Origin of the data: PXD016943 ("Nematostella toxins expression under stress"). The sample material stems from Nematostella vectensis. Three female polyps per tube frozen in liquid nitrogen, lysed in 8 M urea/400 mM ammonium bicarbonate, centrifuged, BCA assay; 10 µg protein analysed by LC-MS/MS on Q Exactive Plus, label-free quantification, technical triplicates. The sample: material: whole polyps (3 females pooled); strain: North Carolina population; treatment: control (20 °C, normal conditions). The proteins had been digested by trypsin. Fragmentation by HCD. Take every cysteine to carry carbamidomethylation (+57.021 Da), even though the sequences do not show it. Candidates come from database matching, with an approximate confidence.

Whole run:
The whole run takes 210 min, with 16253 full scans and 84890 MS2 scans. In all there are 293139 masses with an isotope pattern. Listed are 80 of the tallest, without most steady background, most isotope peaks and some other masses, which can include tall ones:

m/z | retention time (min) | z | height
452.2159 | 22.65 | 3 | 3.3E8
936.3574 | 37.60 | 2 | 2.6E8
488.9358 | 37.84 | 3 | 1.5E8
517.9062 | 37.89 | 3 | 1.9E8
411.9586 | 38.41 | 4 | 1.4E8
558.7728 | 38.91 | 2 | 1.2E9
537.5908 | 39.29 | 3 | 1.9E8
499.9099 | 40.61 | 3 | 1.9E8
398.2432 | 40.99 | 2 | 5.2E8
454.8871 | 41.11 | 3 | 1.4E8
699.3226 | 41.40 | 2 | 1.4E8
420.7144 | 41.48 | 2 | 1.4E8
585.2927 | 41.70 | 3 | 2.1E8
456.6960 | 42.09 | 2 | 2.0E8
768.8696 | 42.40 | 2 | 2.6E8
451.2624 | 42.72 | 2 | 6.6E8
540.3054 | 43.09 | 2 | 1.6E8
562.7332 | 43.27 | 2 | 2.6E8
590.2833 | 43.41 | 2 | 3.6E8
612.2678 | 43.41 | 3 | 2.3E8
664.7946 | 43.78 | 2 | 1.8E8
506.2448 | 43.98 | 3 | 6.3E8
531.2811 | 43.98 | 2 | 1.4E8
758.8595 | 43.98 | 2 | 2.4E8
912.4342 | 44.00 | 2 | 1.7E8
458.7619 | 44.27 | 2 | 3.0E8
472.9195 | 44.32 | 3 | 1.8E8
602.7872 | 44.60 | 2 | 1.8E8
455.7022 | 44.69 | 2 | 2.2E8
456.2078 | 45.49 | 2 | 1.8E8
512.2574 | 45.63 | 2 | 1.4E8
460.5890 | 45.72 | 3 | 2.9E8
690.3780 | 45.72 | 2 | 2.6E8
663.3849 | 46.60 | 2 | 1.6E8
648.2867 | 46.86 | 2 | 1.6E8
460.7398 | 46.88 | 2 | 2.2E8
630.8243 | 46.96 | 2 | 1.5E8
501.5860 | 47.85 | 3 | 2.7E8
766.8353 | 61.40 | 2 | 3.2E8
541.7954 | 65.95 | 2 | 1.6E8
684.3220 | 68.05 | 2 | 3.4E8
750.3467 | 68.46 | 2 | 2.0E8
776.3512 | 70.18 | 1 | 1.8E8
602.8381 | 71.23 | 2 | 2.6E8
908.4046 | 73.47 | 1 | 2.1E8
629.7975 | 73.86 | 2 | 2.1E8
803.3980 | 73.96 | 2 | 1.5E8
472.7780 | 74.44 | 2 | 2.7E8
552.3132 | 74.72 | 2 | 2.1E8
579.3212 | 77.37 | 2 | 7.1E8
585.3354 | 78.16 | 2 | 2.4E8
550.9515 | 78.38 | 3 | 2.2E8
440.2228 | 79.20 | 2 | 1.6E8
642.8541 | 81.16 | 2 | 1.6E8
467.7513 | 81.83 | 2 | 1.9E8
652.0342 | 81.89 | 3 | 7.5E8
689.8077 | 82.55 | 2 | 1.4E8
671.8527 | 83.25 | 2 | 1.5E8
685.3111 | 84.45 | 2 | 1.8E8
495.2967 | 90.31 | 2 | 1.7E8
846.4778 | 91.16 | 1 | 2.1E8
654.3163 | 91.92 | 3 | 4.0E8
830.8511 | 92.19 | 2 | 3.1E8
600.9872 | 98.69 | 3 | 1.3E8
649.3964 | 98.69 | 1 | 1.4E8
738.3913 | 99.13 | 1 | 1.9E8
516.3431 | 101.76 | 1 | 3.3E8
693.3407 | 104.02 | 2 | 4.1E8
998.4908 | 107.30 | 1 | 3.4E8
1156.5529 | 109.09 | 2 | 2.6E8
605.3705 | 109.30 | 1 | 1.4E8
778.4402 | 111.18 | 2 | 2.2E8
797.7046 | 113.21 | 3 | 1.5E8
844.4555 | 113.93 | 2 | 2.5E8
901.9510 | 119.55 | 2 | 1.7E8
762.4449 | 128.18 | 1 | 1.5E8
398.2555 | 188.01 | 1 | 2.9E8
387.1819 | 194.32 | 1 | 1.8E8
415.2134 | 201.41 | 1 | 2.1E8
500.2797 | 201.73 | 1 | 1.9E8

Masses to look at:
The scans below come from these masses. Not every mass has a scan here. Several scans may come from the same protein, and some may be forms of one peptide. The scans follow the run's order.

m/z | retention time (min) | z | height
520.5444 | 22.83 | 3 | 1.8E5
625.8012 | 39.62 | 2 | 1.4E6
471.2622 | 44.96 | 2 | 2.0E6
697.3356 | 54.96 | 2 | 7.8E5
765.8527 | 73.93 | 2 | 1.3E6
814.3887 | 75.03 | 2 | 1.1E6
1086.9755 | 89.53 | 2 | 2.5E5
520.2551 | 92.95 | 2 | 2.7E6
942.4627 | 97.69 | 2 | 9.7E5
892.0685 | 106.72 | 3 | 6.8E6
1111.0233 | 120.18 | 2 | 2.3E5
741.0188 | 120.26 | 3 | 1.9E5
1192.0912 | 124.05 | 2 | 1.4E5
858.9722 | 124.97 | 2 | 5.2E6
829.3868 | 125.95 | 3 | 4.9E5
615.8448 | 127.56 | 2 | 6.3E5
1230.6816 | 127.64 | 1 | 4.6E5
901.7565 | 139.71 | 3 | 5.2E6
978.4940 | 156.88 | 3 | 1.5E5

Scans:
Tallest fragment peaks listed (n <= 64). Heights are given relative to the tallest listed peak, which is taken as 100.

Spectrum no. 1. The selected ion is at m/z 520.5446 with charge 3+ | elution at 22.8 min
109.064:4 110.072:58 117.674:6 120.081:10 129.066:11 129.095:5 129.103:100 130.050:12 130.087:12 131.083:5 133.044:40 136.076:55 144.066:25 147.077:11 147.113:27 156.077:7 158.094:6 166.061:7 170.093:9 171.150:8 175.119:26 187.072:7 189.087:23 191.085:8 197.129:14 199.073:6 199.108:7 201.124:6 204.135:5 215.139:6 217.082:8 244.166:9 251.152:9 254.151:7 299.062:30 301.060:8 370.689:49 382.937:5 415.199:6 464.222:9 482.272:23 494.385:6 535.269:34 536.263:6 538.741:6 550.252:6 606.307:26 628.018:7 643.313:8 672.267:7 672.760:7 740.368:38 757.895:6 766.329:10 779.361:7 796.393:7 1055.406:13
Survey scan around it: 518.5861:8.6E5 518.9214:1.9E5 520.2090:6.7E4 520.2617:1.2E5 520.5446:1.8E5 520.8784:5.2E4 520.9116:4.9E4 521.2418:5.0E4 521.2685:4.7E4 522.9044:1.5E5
Candidate sequences:
- DTCKCECASCLR	95%
Source protein: Uncharacterized protein (NEMVEDRAFT_v1g240587, A7RTL5)
Peak labels:
C(cam) immonium: 133.044
y1-NH3: 158.094
y1: 175.119
a2: 189.087
b2-H2O: 199.073
b2: 217.082
y4: 535.269
y5: 606.307
y10²⁺: 672.267
y6: 766.329
y8: 1055.406

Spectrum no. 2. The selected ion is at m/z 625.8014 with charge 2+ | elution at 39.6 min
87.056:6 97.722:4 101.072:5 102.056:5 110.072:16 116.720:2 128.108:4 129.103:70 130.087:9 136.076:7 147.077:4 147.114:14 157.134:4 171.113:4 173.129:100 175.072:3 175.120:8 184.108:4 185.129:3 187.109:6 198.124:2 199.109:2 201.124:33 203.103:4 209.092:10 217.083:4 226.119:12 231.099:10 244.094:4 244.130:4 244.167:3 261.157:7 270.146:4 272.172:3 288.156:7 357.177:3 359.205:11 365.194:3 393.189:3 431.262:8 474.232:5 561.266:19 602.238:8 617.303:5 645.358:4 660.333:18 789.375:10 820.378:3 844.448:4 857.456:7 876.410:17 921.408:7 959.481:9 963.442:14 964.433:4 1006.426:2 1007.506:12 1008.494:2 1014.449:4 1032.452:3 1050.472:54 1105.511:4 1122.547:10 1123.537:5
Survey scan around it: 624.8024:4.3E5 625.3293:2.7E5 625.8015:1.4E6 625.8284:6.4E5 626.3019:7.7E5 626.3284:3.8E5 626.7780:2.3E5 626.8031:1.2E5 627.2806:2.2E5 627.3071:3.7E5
Candidate sequences:
- SISSSEVSDSPR	99%
Source protein: Cytosolic 5'-nucleotidase 1A (NEMVEDRAFT_v1g182684, A7RW80)
Peak labels:
E immonium: 102.056
int SS-CO: 147.077
a2: 173.129
int SS: 175.072
y1: 175.120
int VS: 187.109
b2: 201.124
int SE: 217.083
b3-H2O: 270.146
y2: 272.172
b3: 288.156
b4-H2O: 357.177
y3: 359.205
y4: 474.232
y5: 561.266
y6: 660.333
y7: 789.375
y8: 876.410
y9: 963.442
y10: 1050.472

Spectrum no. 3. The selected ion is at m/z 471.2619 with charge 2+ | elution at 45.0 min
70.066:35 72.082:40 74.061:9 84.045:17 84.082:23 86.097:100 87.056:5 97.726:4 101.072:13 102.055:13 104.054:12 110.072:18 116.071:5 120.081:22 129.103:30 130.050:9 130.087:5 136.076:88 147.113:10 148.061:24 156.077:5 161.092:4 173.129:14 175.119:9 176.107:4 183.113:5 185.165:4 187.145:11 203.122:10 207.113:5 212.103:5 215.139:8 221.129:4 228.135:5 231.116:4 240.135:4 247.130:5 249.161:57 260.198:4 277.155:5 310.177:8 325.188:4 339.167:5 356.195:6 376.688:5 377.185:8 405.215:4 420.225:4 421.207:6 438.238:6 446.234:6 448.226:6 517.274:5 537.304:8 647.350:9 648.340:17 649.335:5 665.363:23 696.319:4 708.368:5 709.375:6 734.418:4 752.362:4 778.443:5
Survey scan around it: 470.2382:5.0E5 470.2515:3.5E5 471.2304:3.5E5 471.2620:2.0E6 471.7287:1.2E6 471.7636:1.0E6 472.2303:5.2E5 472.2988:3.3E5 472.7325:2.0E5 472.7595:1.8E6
Candidate sequences:
- YIQVQYK	99%
Source protein: SUEL-type lectin domain-containing protein (NEMVEDRAFT_v1g124712, A7SND5)
Peak labels:
V immonium: 72.082
Q-NH3 immonium: 84.045
K-NH3 immonium: 84.082
L/I immonium: 86.097
Q immonium: 101.072
y1-H2O: 129.103
y1-NH3: 130.087
Y immonium: 136.076
y1: 147.113
int QV: 228.135
a2: 249.161
b2: 277.155
y2: 310.177
int QVQ: 356.195
b3: 405.215
y3-H2O: 420.225
y3-NH3: 421.207
y3: 438.238
y4: 537.304
y5-NH3: 648.340
y5: 665.363
y6: 778.443

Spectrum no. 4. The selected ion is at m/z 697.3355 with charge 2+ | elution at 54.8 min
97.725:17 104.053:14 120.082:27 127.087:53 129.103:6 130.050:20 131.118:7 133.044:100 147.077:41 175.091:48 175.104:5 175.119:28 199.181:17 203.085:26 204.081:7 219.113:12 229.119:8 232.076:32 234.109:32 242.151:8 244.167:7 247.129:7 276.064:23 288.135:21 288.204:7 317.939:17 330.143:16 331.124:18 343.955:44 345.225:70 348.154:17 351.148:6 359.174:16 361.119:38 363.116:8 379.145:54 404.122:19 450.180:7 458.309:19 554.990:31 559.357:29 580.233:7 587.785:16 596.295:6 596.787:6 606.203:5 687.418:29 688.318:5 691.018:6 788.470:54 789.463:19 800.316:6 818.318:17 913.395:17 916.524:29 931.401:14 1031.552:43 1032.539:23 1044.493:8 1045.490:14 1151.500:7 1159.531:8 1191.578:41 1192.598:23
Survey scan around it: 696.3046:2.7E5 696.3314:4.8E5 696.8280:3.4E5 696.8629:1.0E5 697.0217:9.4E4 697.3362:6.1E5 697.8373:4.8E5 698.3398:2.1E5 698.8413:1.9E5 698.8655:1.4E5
Candidate sequences:
- AMCDQTQTIGIR	99%
Source protein: Kazal-like domain-containing protein (NEMVEDRAFT_v1g213018, A7SJ03)
Peak labels:
M immonium: 104.053
C(cam) immonium: 133.044
a2: 175.091
y1: 175.119
b2: 203.085
y2: 288.204
y3: 345.225
b3: 363.116
int CDQ: 404.122
y4: 458.309
y5: 559.357
y10-NH3²⁺: 587.785
y10²⁺: 596.295
b5: 606.203
y6: 687.418
y7: 788.470
y8: 916.524
y9: 1031.552
y10: 1191.578

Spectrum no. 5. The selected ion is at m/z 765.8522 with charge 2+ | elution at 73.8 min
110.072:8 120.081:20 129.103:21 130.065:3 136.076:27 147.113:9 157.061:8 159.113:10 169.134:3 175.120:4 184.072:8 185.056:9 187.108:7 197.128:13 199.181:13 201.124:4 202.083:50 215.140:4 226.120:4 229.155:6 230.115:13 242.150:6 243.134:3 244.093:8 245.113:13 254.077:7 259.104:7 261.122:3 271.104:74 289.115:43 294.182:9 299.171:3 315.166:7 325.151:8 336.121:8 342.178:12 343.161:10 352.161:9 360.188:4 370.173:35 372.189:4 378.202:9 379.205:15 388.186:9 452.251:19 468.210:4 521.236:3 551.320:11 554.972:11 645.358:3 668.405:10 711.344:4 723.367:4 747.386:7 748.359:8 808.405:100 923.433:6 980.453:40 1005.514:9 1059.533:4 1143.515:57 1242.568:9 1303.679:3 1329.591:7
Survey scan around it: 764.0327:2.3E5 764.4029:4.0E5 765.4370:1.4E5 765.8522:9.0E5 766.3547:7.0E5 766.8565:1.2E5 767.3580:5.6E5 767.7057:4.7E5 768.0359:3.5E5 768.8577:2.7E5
Candidate sequences:
- SNSVYGDPCVGTFK	99%
Source protein: SUEL-type lectin domain-containing protein (NEMVEDRAFT_v1g124712, A7SND5)
Peak labels:
F immonium: 120.081
y1-H2O: 129.103
Y immonium: 136.076
y1: 147.113
int SV-CO: 159.113
b2-H2O: 184.072
b2-NH3: 185.056
int SV: 187.108
b2: 202.083
a3: 261.122
b3-H2O: 271.104
b3: 289.115
y2: 294.182
int YGD: 336.121
a4: 360.188
b4-H2O: 370.173
y3-NH3: 378.202
b4: 388.186
y4: 452.251
y5: 551.320
y6: 711.344
y7: 808.405
y8: 923.433
y9: 980.453
y10: 1143.515

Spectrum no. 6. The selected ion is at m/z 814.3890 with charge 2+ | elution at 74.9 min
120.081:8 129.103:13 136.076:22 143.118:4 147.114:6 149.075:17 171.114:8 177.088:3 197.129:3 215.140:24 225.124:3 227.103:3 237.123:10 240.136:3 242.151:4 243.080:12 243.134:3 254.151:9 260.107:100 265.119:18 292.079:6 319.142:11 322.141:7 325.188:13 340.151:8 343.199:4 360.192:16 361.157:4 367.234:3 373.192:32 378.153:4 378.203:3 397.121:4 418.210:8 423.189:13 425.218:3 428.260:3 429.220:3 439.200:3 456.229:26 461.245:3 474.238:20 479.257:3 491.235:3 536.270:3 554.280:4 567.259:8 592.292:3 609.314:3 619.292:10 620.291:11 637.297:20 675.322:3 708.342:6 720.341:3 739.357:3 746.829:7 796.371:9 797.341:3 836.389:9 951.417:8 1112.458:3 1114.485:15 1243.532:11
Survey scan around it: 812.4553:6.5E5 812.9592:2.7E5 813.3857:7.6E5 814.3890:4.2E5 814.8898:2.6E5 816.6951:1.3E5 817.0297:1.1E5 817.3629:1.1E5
Candidate sequences:
- VATLEYDQAPDYSR	99%
Source protein: non-specific serine/threonine protein kinase (NEMVEDRAFT_v1g12051, A7SXP0)
Peak labels:
Y immonium: 136.076
a2: 143.118
b2: 171.114
b3-H2O: 254.151
b4-H2O: 367.234
y3: 425.218
y5-H2O: 619.292
y5: 637.297
y6: 708.342
y7: 836.389
y8: 951.417
y9: 1114.485
y10: 1243.532

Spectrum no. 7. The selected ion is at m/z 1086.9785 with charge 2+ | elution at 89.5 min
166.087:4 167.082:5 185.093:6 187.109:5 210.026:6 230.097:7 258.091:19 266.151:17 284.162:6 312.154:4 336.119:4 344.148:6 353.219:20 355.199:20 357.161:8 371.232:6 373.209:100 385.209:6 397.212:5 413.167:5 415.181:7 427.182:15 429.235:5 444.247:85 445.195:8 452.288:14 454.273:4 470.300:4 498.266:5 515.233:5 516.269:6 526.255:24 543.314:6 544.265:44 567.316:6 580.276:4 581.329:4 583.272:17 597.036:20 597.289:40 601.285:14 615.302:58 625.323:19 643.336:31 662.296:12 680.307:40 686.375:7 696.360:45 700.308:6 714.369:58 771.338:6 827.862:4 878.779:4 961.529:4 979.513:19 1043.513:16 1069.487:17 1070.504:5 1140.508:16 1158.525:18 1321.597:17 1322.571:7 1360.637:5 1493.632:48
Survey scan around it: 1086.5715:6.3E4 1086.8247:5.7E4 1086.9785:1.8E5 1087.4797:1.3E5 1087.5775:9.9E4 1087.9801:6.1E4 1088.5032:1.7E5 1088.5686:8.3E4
Candidate sequences:
- TSCTLHASNSVYGDPCVGTF	90%
Source protein: SUEL-type lectin domain-containing protein (NEMVEDRAFT_v1g124712, A7SND5)
Peak labels:
y1: 166.087
y6-H2O: 662.296
y6: 680.307
b6: 700.308
b7: 771.338
b11-H2O: 1140.508
b11: 1158.525
b12: 1321.597
b14: 1493.632

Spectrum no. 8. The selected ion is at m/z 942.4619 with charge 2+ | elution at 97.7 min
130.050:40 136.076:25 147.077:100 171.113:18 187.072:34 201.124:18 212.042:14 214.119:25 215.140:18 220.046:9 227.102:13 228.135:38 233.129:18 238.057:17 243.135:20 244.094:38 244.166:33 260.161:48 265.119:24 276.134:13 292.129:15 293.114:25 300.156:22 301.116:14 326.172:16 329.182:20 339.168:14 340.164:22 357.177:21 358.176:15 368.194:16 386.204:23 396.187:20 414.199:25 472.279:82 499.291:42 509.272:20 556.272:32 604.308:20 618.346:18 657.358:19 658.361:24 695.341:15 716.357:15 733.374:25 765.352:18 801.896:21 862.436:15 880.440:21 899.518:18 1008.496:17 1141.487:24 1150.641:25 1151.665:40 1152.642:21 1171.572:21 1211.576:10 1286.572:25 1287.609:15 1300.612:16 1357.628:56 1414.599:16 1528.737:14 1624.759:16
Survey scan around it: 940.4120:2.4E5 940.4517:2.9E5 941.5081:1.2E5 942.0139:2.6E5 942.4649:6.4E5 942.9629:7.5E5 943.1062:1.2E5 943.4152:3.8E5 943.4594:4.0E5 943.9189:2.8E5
Candidate sequences:
- LGGEGLGEYQFDKETLQ	99%
Source protein: Ferritin (NEMVEDRAFT_v1g123261, A7SM22)
Peak labels:
y1-NH3: 130.050
Y immonium: 136.076
y1: 147.077
b2: 171.113
int GE: 187.072
int TL: 215.140
b3: 228.135
y2-NH3: 243.135
int GGE: 244.094
y2: 260.161
int EY-CO: 265.119
int QF: 276.134
int YQ: 292.129
int EY: 293.114
int EGL: 300.156
int GGEG: 301.116
a4: 329.182
b4-H2O: 339.168
b4: 357.177
a5: 386.204
b5-H2O: 396.187
b5: 414.199
int KETL: 472.279
b6-H2O: 509.272
y5: 618.346
b8-H2O: 695.341
y6-NH3: 716.357
y6: 733.374
y7-H2O: 862.436
y7: 880.440
y8: 1008.496
y9: 1171.572
y10: 1300.612
y11: 1357.628
b15: 1624.759

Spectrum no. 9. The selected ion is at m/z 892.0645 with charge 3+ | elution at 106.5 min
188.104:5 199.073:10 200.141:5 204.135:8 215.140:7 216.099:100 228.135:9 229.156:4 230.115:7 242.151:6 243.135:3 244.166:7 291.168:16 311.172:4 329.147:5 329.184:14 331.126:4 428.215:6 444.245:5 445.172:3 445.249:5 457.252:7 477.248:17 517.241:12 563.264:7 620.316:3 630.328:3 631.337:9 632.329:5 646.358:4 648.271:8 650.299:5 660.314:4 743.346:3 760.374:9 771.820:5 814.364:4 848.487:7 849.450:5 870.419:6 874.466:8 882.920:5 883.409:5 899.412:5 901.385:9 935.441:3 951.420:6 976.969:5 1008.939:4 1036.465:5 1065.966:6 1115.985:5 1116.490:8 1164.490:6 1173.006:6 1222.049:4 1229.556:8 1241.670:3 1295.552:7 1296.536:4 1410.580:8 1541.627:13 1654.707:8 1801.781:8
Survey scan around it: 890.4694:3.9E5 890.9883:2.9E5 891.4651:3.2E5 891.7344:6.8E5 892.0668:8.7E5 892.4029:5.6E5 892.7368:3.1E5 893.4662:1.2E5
Candidate sequences:
- SQLNTNDVFIMDSGDHCYVWSGK picked at isotope +1	85%
- SQLNTN[Deamidated]DVFIMDSGDHCYVWSGK	5%
- SQLN[Deamidated]TNDVFIMDSGDHCYVWSGK	5%
The 1 Da shift has two readings: isotope or deamidation.
Source protein: a variant or close relative of Gelsolin-like domain-containing protein (NEMVEDRAFT_v1g98476, A7RZ88)
Peak labels, assuming the first:
a2: 188.104
b2-NH3: 199.073
int LN-CO: 200.141
y2: 204.135
b2: 216.099
int LN: 228.135
int QL: 242.151
y3: 291.168
b3-H2O: 311.172
int NDV: 329.147
b3: 329.184
int TND: 331.126
int NTND: 445.172
y4: 477.248
y7: 899.412
y15²⁺: 901.385
y8: 1036.465
y19²⁺: 1115.985
y19²⁺ 13C: 1116.490
y20-NH3²⁺: 1164.490
y20²⁺: 1173.006
y21²⁺: 1229.556
y11: 1295.552
y12: 1410.580
y13: 1541.627
y14: 1654.707
y15: 1801.781

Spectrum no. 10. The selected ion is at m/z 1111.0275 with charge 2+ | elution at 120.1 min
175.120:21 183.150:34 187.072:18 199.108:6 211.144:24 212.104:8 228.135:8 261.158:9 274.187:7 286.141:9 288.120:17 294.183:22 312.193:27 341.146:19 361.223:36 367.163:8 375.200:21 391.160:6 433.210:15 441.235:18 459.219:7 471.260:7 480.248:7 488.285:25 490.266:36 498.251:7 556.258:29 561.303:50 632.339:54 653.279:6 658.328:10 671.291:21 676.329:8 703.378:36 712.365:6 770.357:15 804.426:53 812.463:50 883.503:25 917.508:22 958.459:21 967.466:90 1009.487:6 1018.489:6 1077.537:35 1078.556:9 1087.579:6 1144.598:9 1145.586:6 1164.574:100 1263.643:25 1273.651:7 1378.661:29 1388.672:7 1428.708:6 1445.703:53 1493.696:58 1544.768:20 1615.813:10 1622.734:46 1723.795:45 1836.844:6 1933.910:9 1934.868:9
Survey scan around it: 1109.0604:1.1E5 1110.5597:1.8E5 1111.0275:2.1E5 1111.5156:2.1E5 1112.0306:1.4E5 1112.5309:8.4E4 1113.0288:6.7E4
Candidate sequences:
- DATPLTEDDVSCLTAAAESVR	99%
Source protein: Uncharacterized protein (NEMVEDRAFT_v1g103525, A7S3X4)
Peak labels:
y1: 175.120
int PL-CO: 183.150
b2: 187.072
int TP: 199.108
int PL: 211.144
y2: 274.187
b3: 288.120
int TPL-H2O: 294.183
int TPL: 312.193
y3: 361.223
b4-H2O: 367.163
int PLTE: 441.235
b5-H2O: 480.248
y4: 490.266
b5: 498.251
y5: 561.303
y6: 632.339
int PLTEDD: 671.291
y7: 703.378
y8: 804.426
y9: 917.508
y18-H2O²⁺: 958.459
y18²⁺: 967.466
y19-NH3²⁺: 1009.487
y10: 1077.537
y11: 1164.574
y12: 1263.643
y13: 1378.661
y14: 1493.696
y15: 1622.734
y16: 1723.795
y17: 1836.844
y18: 1933.910

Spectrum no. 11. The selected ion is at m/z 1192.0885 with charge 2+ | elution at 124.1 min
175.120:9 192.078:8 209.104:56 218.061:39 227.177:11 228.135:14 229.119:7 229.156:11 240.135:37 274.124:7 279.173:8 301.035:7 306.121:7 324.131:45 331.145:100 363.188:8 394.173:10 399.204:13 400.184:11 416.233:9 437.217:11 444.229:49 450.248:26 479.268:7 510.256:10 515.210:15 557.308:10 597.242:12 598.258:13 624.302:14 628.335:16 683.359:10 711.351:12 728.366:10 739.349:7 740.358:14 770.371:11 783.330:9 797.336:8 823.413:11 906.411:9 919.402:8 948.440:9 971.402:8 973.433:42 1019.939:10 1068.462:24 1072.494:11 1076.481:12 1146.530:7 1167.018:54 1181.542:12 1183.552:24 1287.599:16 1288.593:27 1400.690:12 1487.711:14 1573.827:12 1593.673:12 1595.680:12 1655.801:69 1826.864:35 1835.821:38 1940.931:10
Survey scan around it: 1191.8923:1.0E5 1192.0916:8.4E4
Candidate sequences:
- GCLIIGNPASLSQVSFDNFSEK	99%
Source protein: Uncharacterized protein (NEMVEDRAFT_v1g103525, A7S3X4)
Peak labels:
b2: 218.061
int LI: 227.177
int QV: 228.135
int CL: 274.124
b3: 331.145
y3: 363.188
a4: 416.233
b4: 444.229
y4: 510.256
b5: 557.308
y5: 624.302
b7-NH3: 711.351
y8: 973.433
y9: 1072.494
y11: 1287.599
y12: 1400.690
y13: 1487.711
y15: 1655.801
y17: 1826.864

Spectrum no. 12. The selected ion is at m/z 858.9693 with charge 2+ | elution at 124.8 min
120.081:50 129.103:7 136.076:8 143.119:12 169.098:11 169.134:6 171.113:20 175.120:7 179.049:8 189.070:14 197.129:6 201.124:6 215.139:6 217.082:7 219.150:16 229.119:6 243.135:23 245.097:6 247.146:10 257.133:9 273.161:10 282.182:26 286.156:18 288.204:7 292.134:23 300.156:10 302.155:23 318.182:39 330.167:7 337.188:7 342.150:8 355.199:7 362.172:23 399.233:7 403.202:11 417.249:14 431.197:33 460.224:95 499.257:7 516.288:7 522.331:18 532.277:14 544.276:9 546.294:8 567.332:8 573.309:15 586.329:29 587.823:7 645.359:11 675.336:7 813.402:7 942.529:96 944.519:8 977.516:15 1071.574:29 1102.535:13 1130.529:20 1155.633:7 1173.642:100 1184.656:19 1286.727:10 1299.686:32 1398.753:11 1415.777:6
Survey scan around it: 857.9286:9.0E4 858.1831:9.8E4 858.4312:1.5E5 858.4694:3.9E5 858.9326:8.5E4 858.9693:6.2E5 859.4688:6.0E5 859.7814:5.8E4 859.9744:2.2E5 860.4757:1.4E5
Candidate sequences:
- GMIELPVGTELTDLTK	90%
Source protein: non-specific serine/threonine protein kinase (NEMVEDRAFT_v1g12051, A7SXP0)
Peak labels:
y1-H2O: 129.103
b2: 189.070
b3: 302.155
int LTD: 330.167
int PVGT: 355.199
a4: 403.202
b4: 431.197
y9: 977.516
y11-H2O: 1155.633
y11: 1173.642
y12: 1286.727
y13-NH3: 1398.753
y13: 1415.777
Likely co-fragmented peptide: AVFVDLEPTVIDEIR/2 at m/z 858.46, with b2 171.113, y1 175.120, y2 288.204, b3 318.182, b4 417.249, b5 532.277, b6 645.359, y8 942.529, b10 1071.574, b11 1184.656, b12 1299.686

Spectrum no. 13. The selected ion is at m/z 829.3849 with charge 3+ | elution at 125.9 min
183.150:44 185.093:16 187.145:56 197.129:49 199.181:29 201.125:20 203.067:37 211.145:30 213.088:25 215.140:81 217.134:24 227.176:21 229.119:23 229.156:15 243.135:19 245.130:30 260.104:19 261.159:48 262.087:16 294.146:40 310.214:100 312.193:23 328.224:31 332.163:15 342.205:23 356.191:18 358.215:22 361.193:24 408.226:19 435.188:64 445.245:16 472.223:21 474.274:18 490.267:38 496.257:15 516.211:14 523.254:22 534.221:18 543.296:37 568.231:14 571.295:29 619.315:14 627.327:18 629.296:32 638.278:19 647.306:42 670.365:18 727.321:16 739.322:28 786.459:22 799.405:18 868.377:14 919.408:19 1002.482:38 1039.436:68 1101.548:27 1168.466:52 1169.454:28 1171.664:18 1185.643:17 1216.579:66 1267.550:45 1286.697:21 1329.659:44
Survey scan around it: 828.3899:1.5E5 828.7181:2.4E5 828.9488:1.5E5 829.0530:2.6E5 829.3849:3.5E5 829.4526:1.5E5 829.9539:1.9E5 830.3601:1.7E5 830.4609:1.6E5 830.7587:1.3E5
Candidate sequences:
- SDSPFLPITCVVEGNETDDFNK picked at isotope +2	99%
Source protein: a variant or close relative of Gelsolin-like domain-containing protein (NEMVEDRAFT_v1g98476, A7RZ88)
Peak labels:
b2: 203.067
y2: 261.159
int PIT: 312.193
int SPF: 332.163
int PFL: 358.215
y3: 408.226
int SPFL: 445.245
int PITC: 472.223
b5-H2O: 516.211
y4: 523.254
b5: 534.221
int PITCV: 571.295
a6: 619.315
b6-H2O: 629.296
y5: 638.278
b6: 647.306
int PITCVV: 670.365
y6: 739.322
y7: 868.377
y16²⁺: 919.408
y9: 1039.436
y10: 1168.466
y11: 1267.550

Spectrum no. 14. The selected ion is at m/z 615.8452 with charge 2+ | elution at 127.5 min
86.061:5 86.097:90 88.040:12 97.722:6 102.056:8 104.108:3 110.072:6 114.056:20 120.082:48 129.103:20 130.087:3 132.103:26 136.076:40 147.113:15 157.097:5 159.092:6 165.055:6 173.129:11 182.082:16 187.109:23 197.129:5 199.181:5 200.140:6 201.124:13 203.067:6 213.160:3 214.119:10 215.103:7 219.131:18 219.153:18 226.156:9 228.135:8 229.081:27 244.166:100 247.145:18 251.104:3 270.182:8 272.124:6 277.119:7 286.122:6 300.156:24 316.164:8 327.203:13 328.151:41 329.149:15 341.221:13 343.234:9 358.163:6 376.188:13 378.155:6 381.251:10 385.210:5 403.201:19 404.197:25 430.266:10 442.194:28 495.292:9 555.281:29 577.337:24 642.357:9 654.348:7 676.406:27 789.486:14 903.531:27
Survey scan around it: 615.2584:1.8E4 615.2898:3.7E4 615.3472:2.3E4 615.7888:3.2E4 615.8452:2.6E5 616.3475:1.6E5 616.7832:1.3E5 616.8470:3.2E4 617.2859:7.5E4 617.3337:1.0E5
Candidate sequences:
- [Acetyl]-ADVNLVFSVPK	99%
Source protein: Uncharacterized protein (NEMVEDRAFT_v1g103525, A7S3X4)
Peak labels:
a1: 86.061
L/I immonium: 86.097
D immonium: 88.040
b1: 114.056
F immonium: 120.082
y1-H2O: 129.103
y1-NH3: 130.087
y1: 147.113
int SV: 187.109
int VP: 197.129
int NL-CO: 200.140
int LV: 213.160
int VN: 214.119
int DV: 215.103
y2-H2O: 226.156
int NL: 228.135
b2: 229.081
y2: 244.166
int VF: 247.145
a3: 300.156
int VNL: 327.203
b3: 328.151
int DVN: 329.149
y3: 343.234
y4: 430.266
b4: 442.194
b5: 555.281
y5: 577.337
b6: 654.348
y6: 676.406
y7: 789.486
y8: 903.531

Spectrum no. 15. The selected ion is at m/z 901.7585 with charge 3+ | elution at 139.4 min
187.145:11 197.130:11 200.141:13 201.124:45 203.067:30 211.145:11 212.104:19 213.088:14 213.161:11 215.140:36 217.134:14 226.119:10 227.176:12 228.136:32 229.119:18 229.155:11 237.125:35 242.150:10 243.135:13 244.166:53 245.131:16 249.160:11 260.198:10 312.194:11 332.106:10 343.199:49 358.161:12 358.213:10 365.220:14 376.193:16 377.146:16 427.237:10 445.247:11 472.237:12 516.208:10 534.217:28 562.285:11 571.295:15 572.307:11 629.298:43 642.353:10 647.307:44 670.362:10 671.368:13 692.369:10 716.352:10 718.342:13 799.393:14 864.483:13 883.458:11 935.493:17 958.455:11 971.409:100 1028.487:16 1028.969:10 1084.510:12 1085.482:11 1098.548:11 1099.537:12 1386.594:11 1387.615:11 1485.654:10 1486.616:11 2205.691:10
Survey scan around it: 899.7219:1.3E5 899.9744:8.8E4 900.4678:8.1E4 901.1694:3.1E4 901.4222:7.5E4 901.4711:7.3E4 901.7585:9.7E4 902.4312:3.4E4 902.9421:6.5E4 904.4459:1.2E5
Candidate sequences:
- SDSPFLPITCVVEGNETDDFNKAF picked at isotope +1	90%
Source protein: a variant or close relative of Gelsolin-like domain-containing protein (NEMVEDRAFT_v1g98476, A7RZ88)
Peak labels:
b2: 203.067
y2: 237.125
int PIT: 312.194
int PFL: 358.213
y3: 365.220
int DFN: 377.146
int SPFL: 445.247
b5-H2O: 516.208
b5: 534.217
int PITCV: 571.295
b6-H2O: 629.298
b6: 647.307
int PITCVV: 670.362
int PITCVV 13C: 671.368
y12: 1386.594
y13: 1485.654

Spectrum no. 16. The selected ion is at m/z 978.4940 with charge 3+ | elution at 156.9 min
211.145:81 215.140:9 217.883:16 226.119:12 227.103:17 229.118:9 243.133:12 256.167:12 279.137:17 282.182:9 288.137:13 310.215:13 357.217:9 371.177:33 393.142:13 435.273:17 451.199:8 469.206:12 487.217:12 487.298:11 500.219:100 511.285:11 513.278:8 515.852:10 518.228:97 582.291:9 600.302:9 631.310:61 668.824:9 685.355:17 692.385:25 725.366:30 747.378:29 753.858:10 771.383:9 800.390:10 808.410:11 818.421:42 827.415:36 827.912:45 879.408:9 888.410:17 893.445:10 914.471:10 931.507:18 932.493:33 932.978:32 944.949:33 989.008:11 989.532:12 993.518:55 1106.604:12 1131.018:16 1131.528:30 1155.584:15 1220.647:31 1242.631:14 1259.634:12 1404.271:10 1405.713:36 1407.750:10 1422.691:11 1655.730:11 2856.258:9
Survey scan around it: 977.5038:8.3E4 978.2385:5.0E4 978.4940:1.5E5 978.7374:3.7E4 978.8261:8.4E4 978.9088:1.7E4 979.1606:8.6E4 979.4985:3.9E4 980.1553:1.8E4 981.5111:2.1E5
Candidate sequences:
- EAQSALEALNGAEMLGQNISVDWAFIR	90%
Source protein: RNA-binding protein 8A (NEMVEDRAFT_v1g91495, A7RS89)
Peak labels:
y3: 435.273
b5-H2O: 469.206
b5: 487.217
b6-H2O: 582.291
b6: 600.302
y5: 692.385
b8: 800.390
y8: 993.518
y9: 1106.604
y10: 1220.647
y23²⁺: 1259.634

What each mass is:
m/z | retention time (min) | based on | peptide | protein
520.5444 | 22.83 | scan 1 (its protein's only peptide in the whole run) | DTCKCECASCLR | Uncharacterized protein (A7RTL5) (rests on one peptide)
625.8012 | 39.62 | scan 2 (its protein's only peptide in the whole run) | SISSSEVSDSPR | Cytosolic 5'-nucleotidase 1A (A7RW80) (rests on one peptide)
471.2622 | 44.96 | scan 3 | YIQVQYK | SUEL-type lectin domain-containing protein (A7SND5)
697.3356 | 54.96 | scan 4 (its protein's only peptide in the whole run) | AMCDQTQTIGIR | Kazal-like domain-containing protein (A7SJ03) (rests on one peptide)
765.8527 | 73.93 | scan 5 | SNSVYGDPCVGTFK | SUEL-type lectin domain-containing protein (A7SND5)
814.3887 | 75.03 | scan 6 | VATLEYDQAPDYSR | non-specific serine/threonine protein kinase (A7SXP0)
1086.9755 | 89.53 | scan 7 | TSCTLHASNSVYGDPCVGTF | SUEL-type lectin domain-containing protein (A7SND5)
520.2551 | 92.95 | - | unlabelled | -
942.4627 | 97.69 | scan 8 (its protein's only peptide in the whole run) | LGGEGLGEYQFDKETLQ | Ferritin (A7SM22) (rests on one peptide)
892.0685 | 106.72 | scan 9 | SQLNTNDVFIMDSGDHCYVWSGK picked at isotope +1 | a variant or close relative of Gelsolin-like domain-containing protein (A7RZ88)
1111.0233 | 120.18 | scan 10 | DATPLTEDDVSCLTAAAESVR | Uncharacterized protein (A7S3X4)
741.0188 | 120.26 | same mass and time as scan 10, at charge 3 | DATPLTEDDVSCLTAAAESVR | Uncharacterized protein (A7S3X4)
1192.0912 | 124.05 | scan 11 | GCLIIGNPASLSQVSFDNFSEK | Uncharacterized protein (A7S3X4)
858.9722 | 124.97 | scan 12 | GMIELPVGTELTDLTK | non-specific serine/threonine protein kinase (A7SXP0)
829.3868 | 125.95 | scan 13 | SDSPFLPITCVVEGNETDDFNK picked at isotope +2 | a variant or close relative of Gelsolin-like domain-containing protein (A7RZ88)
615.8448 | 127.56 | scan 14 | [Acetyl]-ADVNLVFSVPK | Uncharacterized protein (A7S3X4)
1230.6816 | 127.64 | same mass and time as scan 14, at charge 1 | [Acetyl]-ADVNLVFSVPK | Uncharacterized protein (A7S3X4)
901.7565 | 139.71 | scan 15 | SDSPFLPITCVVEGNETDDFNKAF picked at isotope +1 | a variant or close relative of Gelsolin-like domain-containing protein (A7RZ88)
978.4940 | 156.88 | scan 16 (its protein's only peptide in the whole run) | EAQSALEALNGAEMLGQNISVDWAFIR | RNA-binding protein 8A (A7RS89) (rests on one peptide)

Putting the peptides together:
- Scans 3, 5 and 7: 3 peptides of SUEL-type lectin domain-containing protein (NEMVEDRAFT_v1g124712, A7SND5). These scans cover residues 64-91 of its 93 residues.
- Scans 6 and 12: 2 peptides of non-specific serine/threonine protein kinase (NEMVEDRAFT_v1g12051, A7SXP0). These scans cover residues 13-28 and 303-316 of its 335 residues.
- Scans 9, 13 and 15: 3 peptides of Gelsolin-like domain-containing protein (NEMVEDRAFT_v1g98476, A7RZ88) or of its close relatives.
- Scans 10, 11 and 14: 3 peptides of Uncharacterized protein (NEMVEDRAFT_v1g103525, A7S3X4). These scans cover residues 2-12, 21-42 and 153-173 of its 271 residues.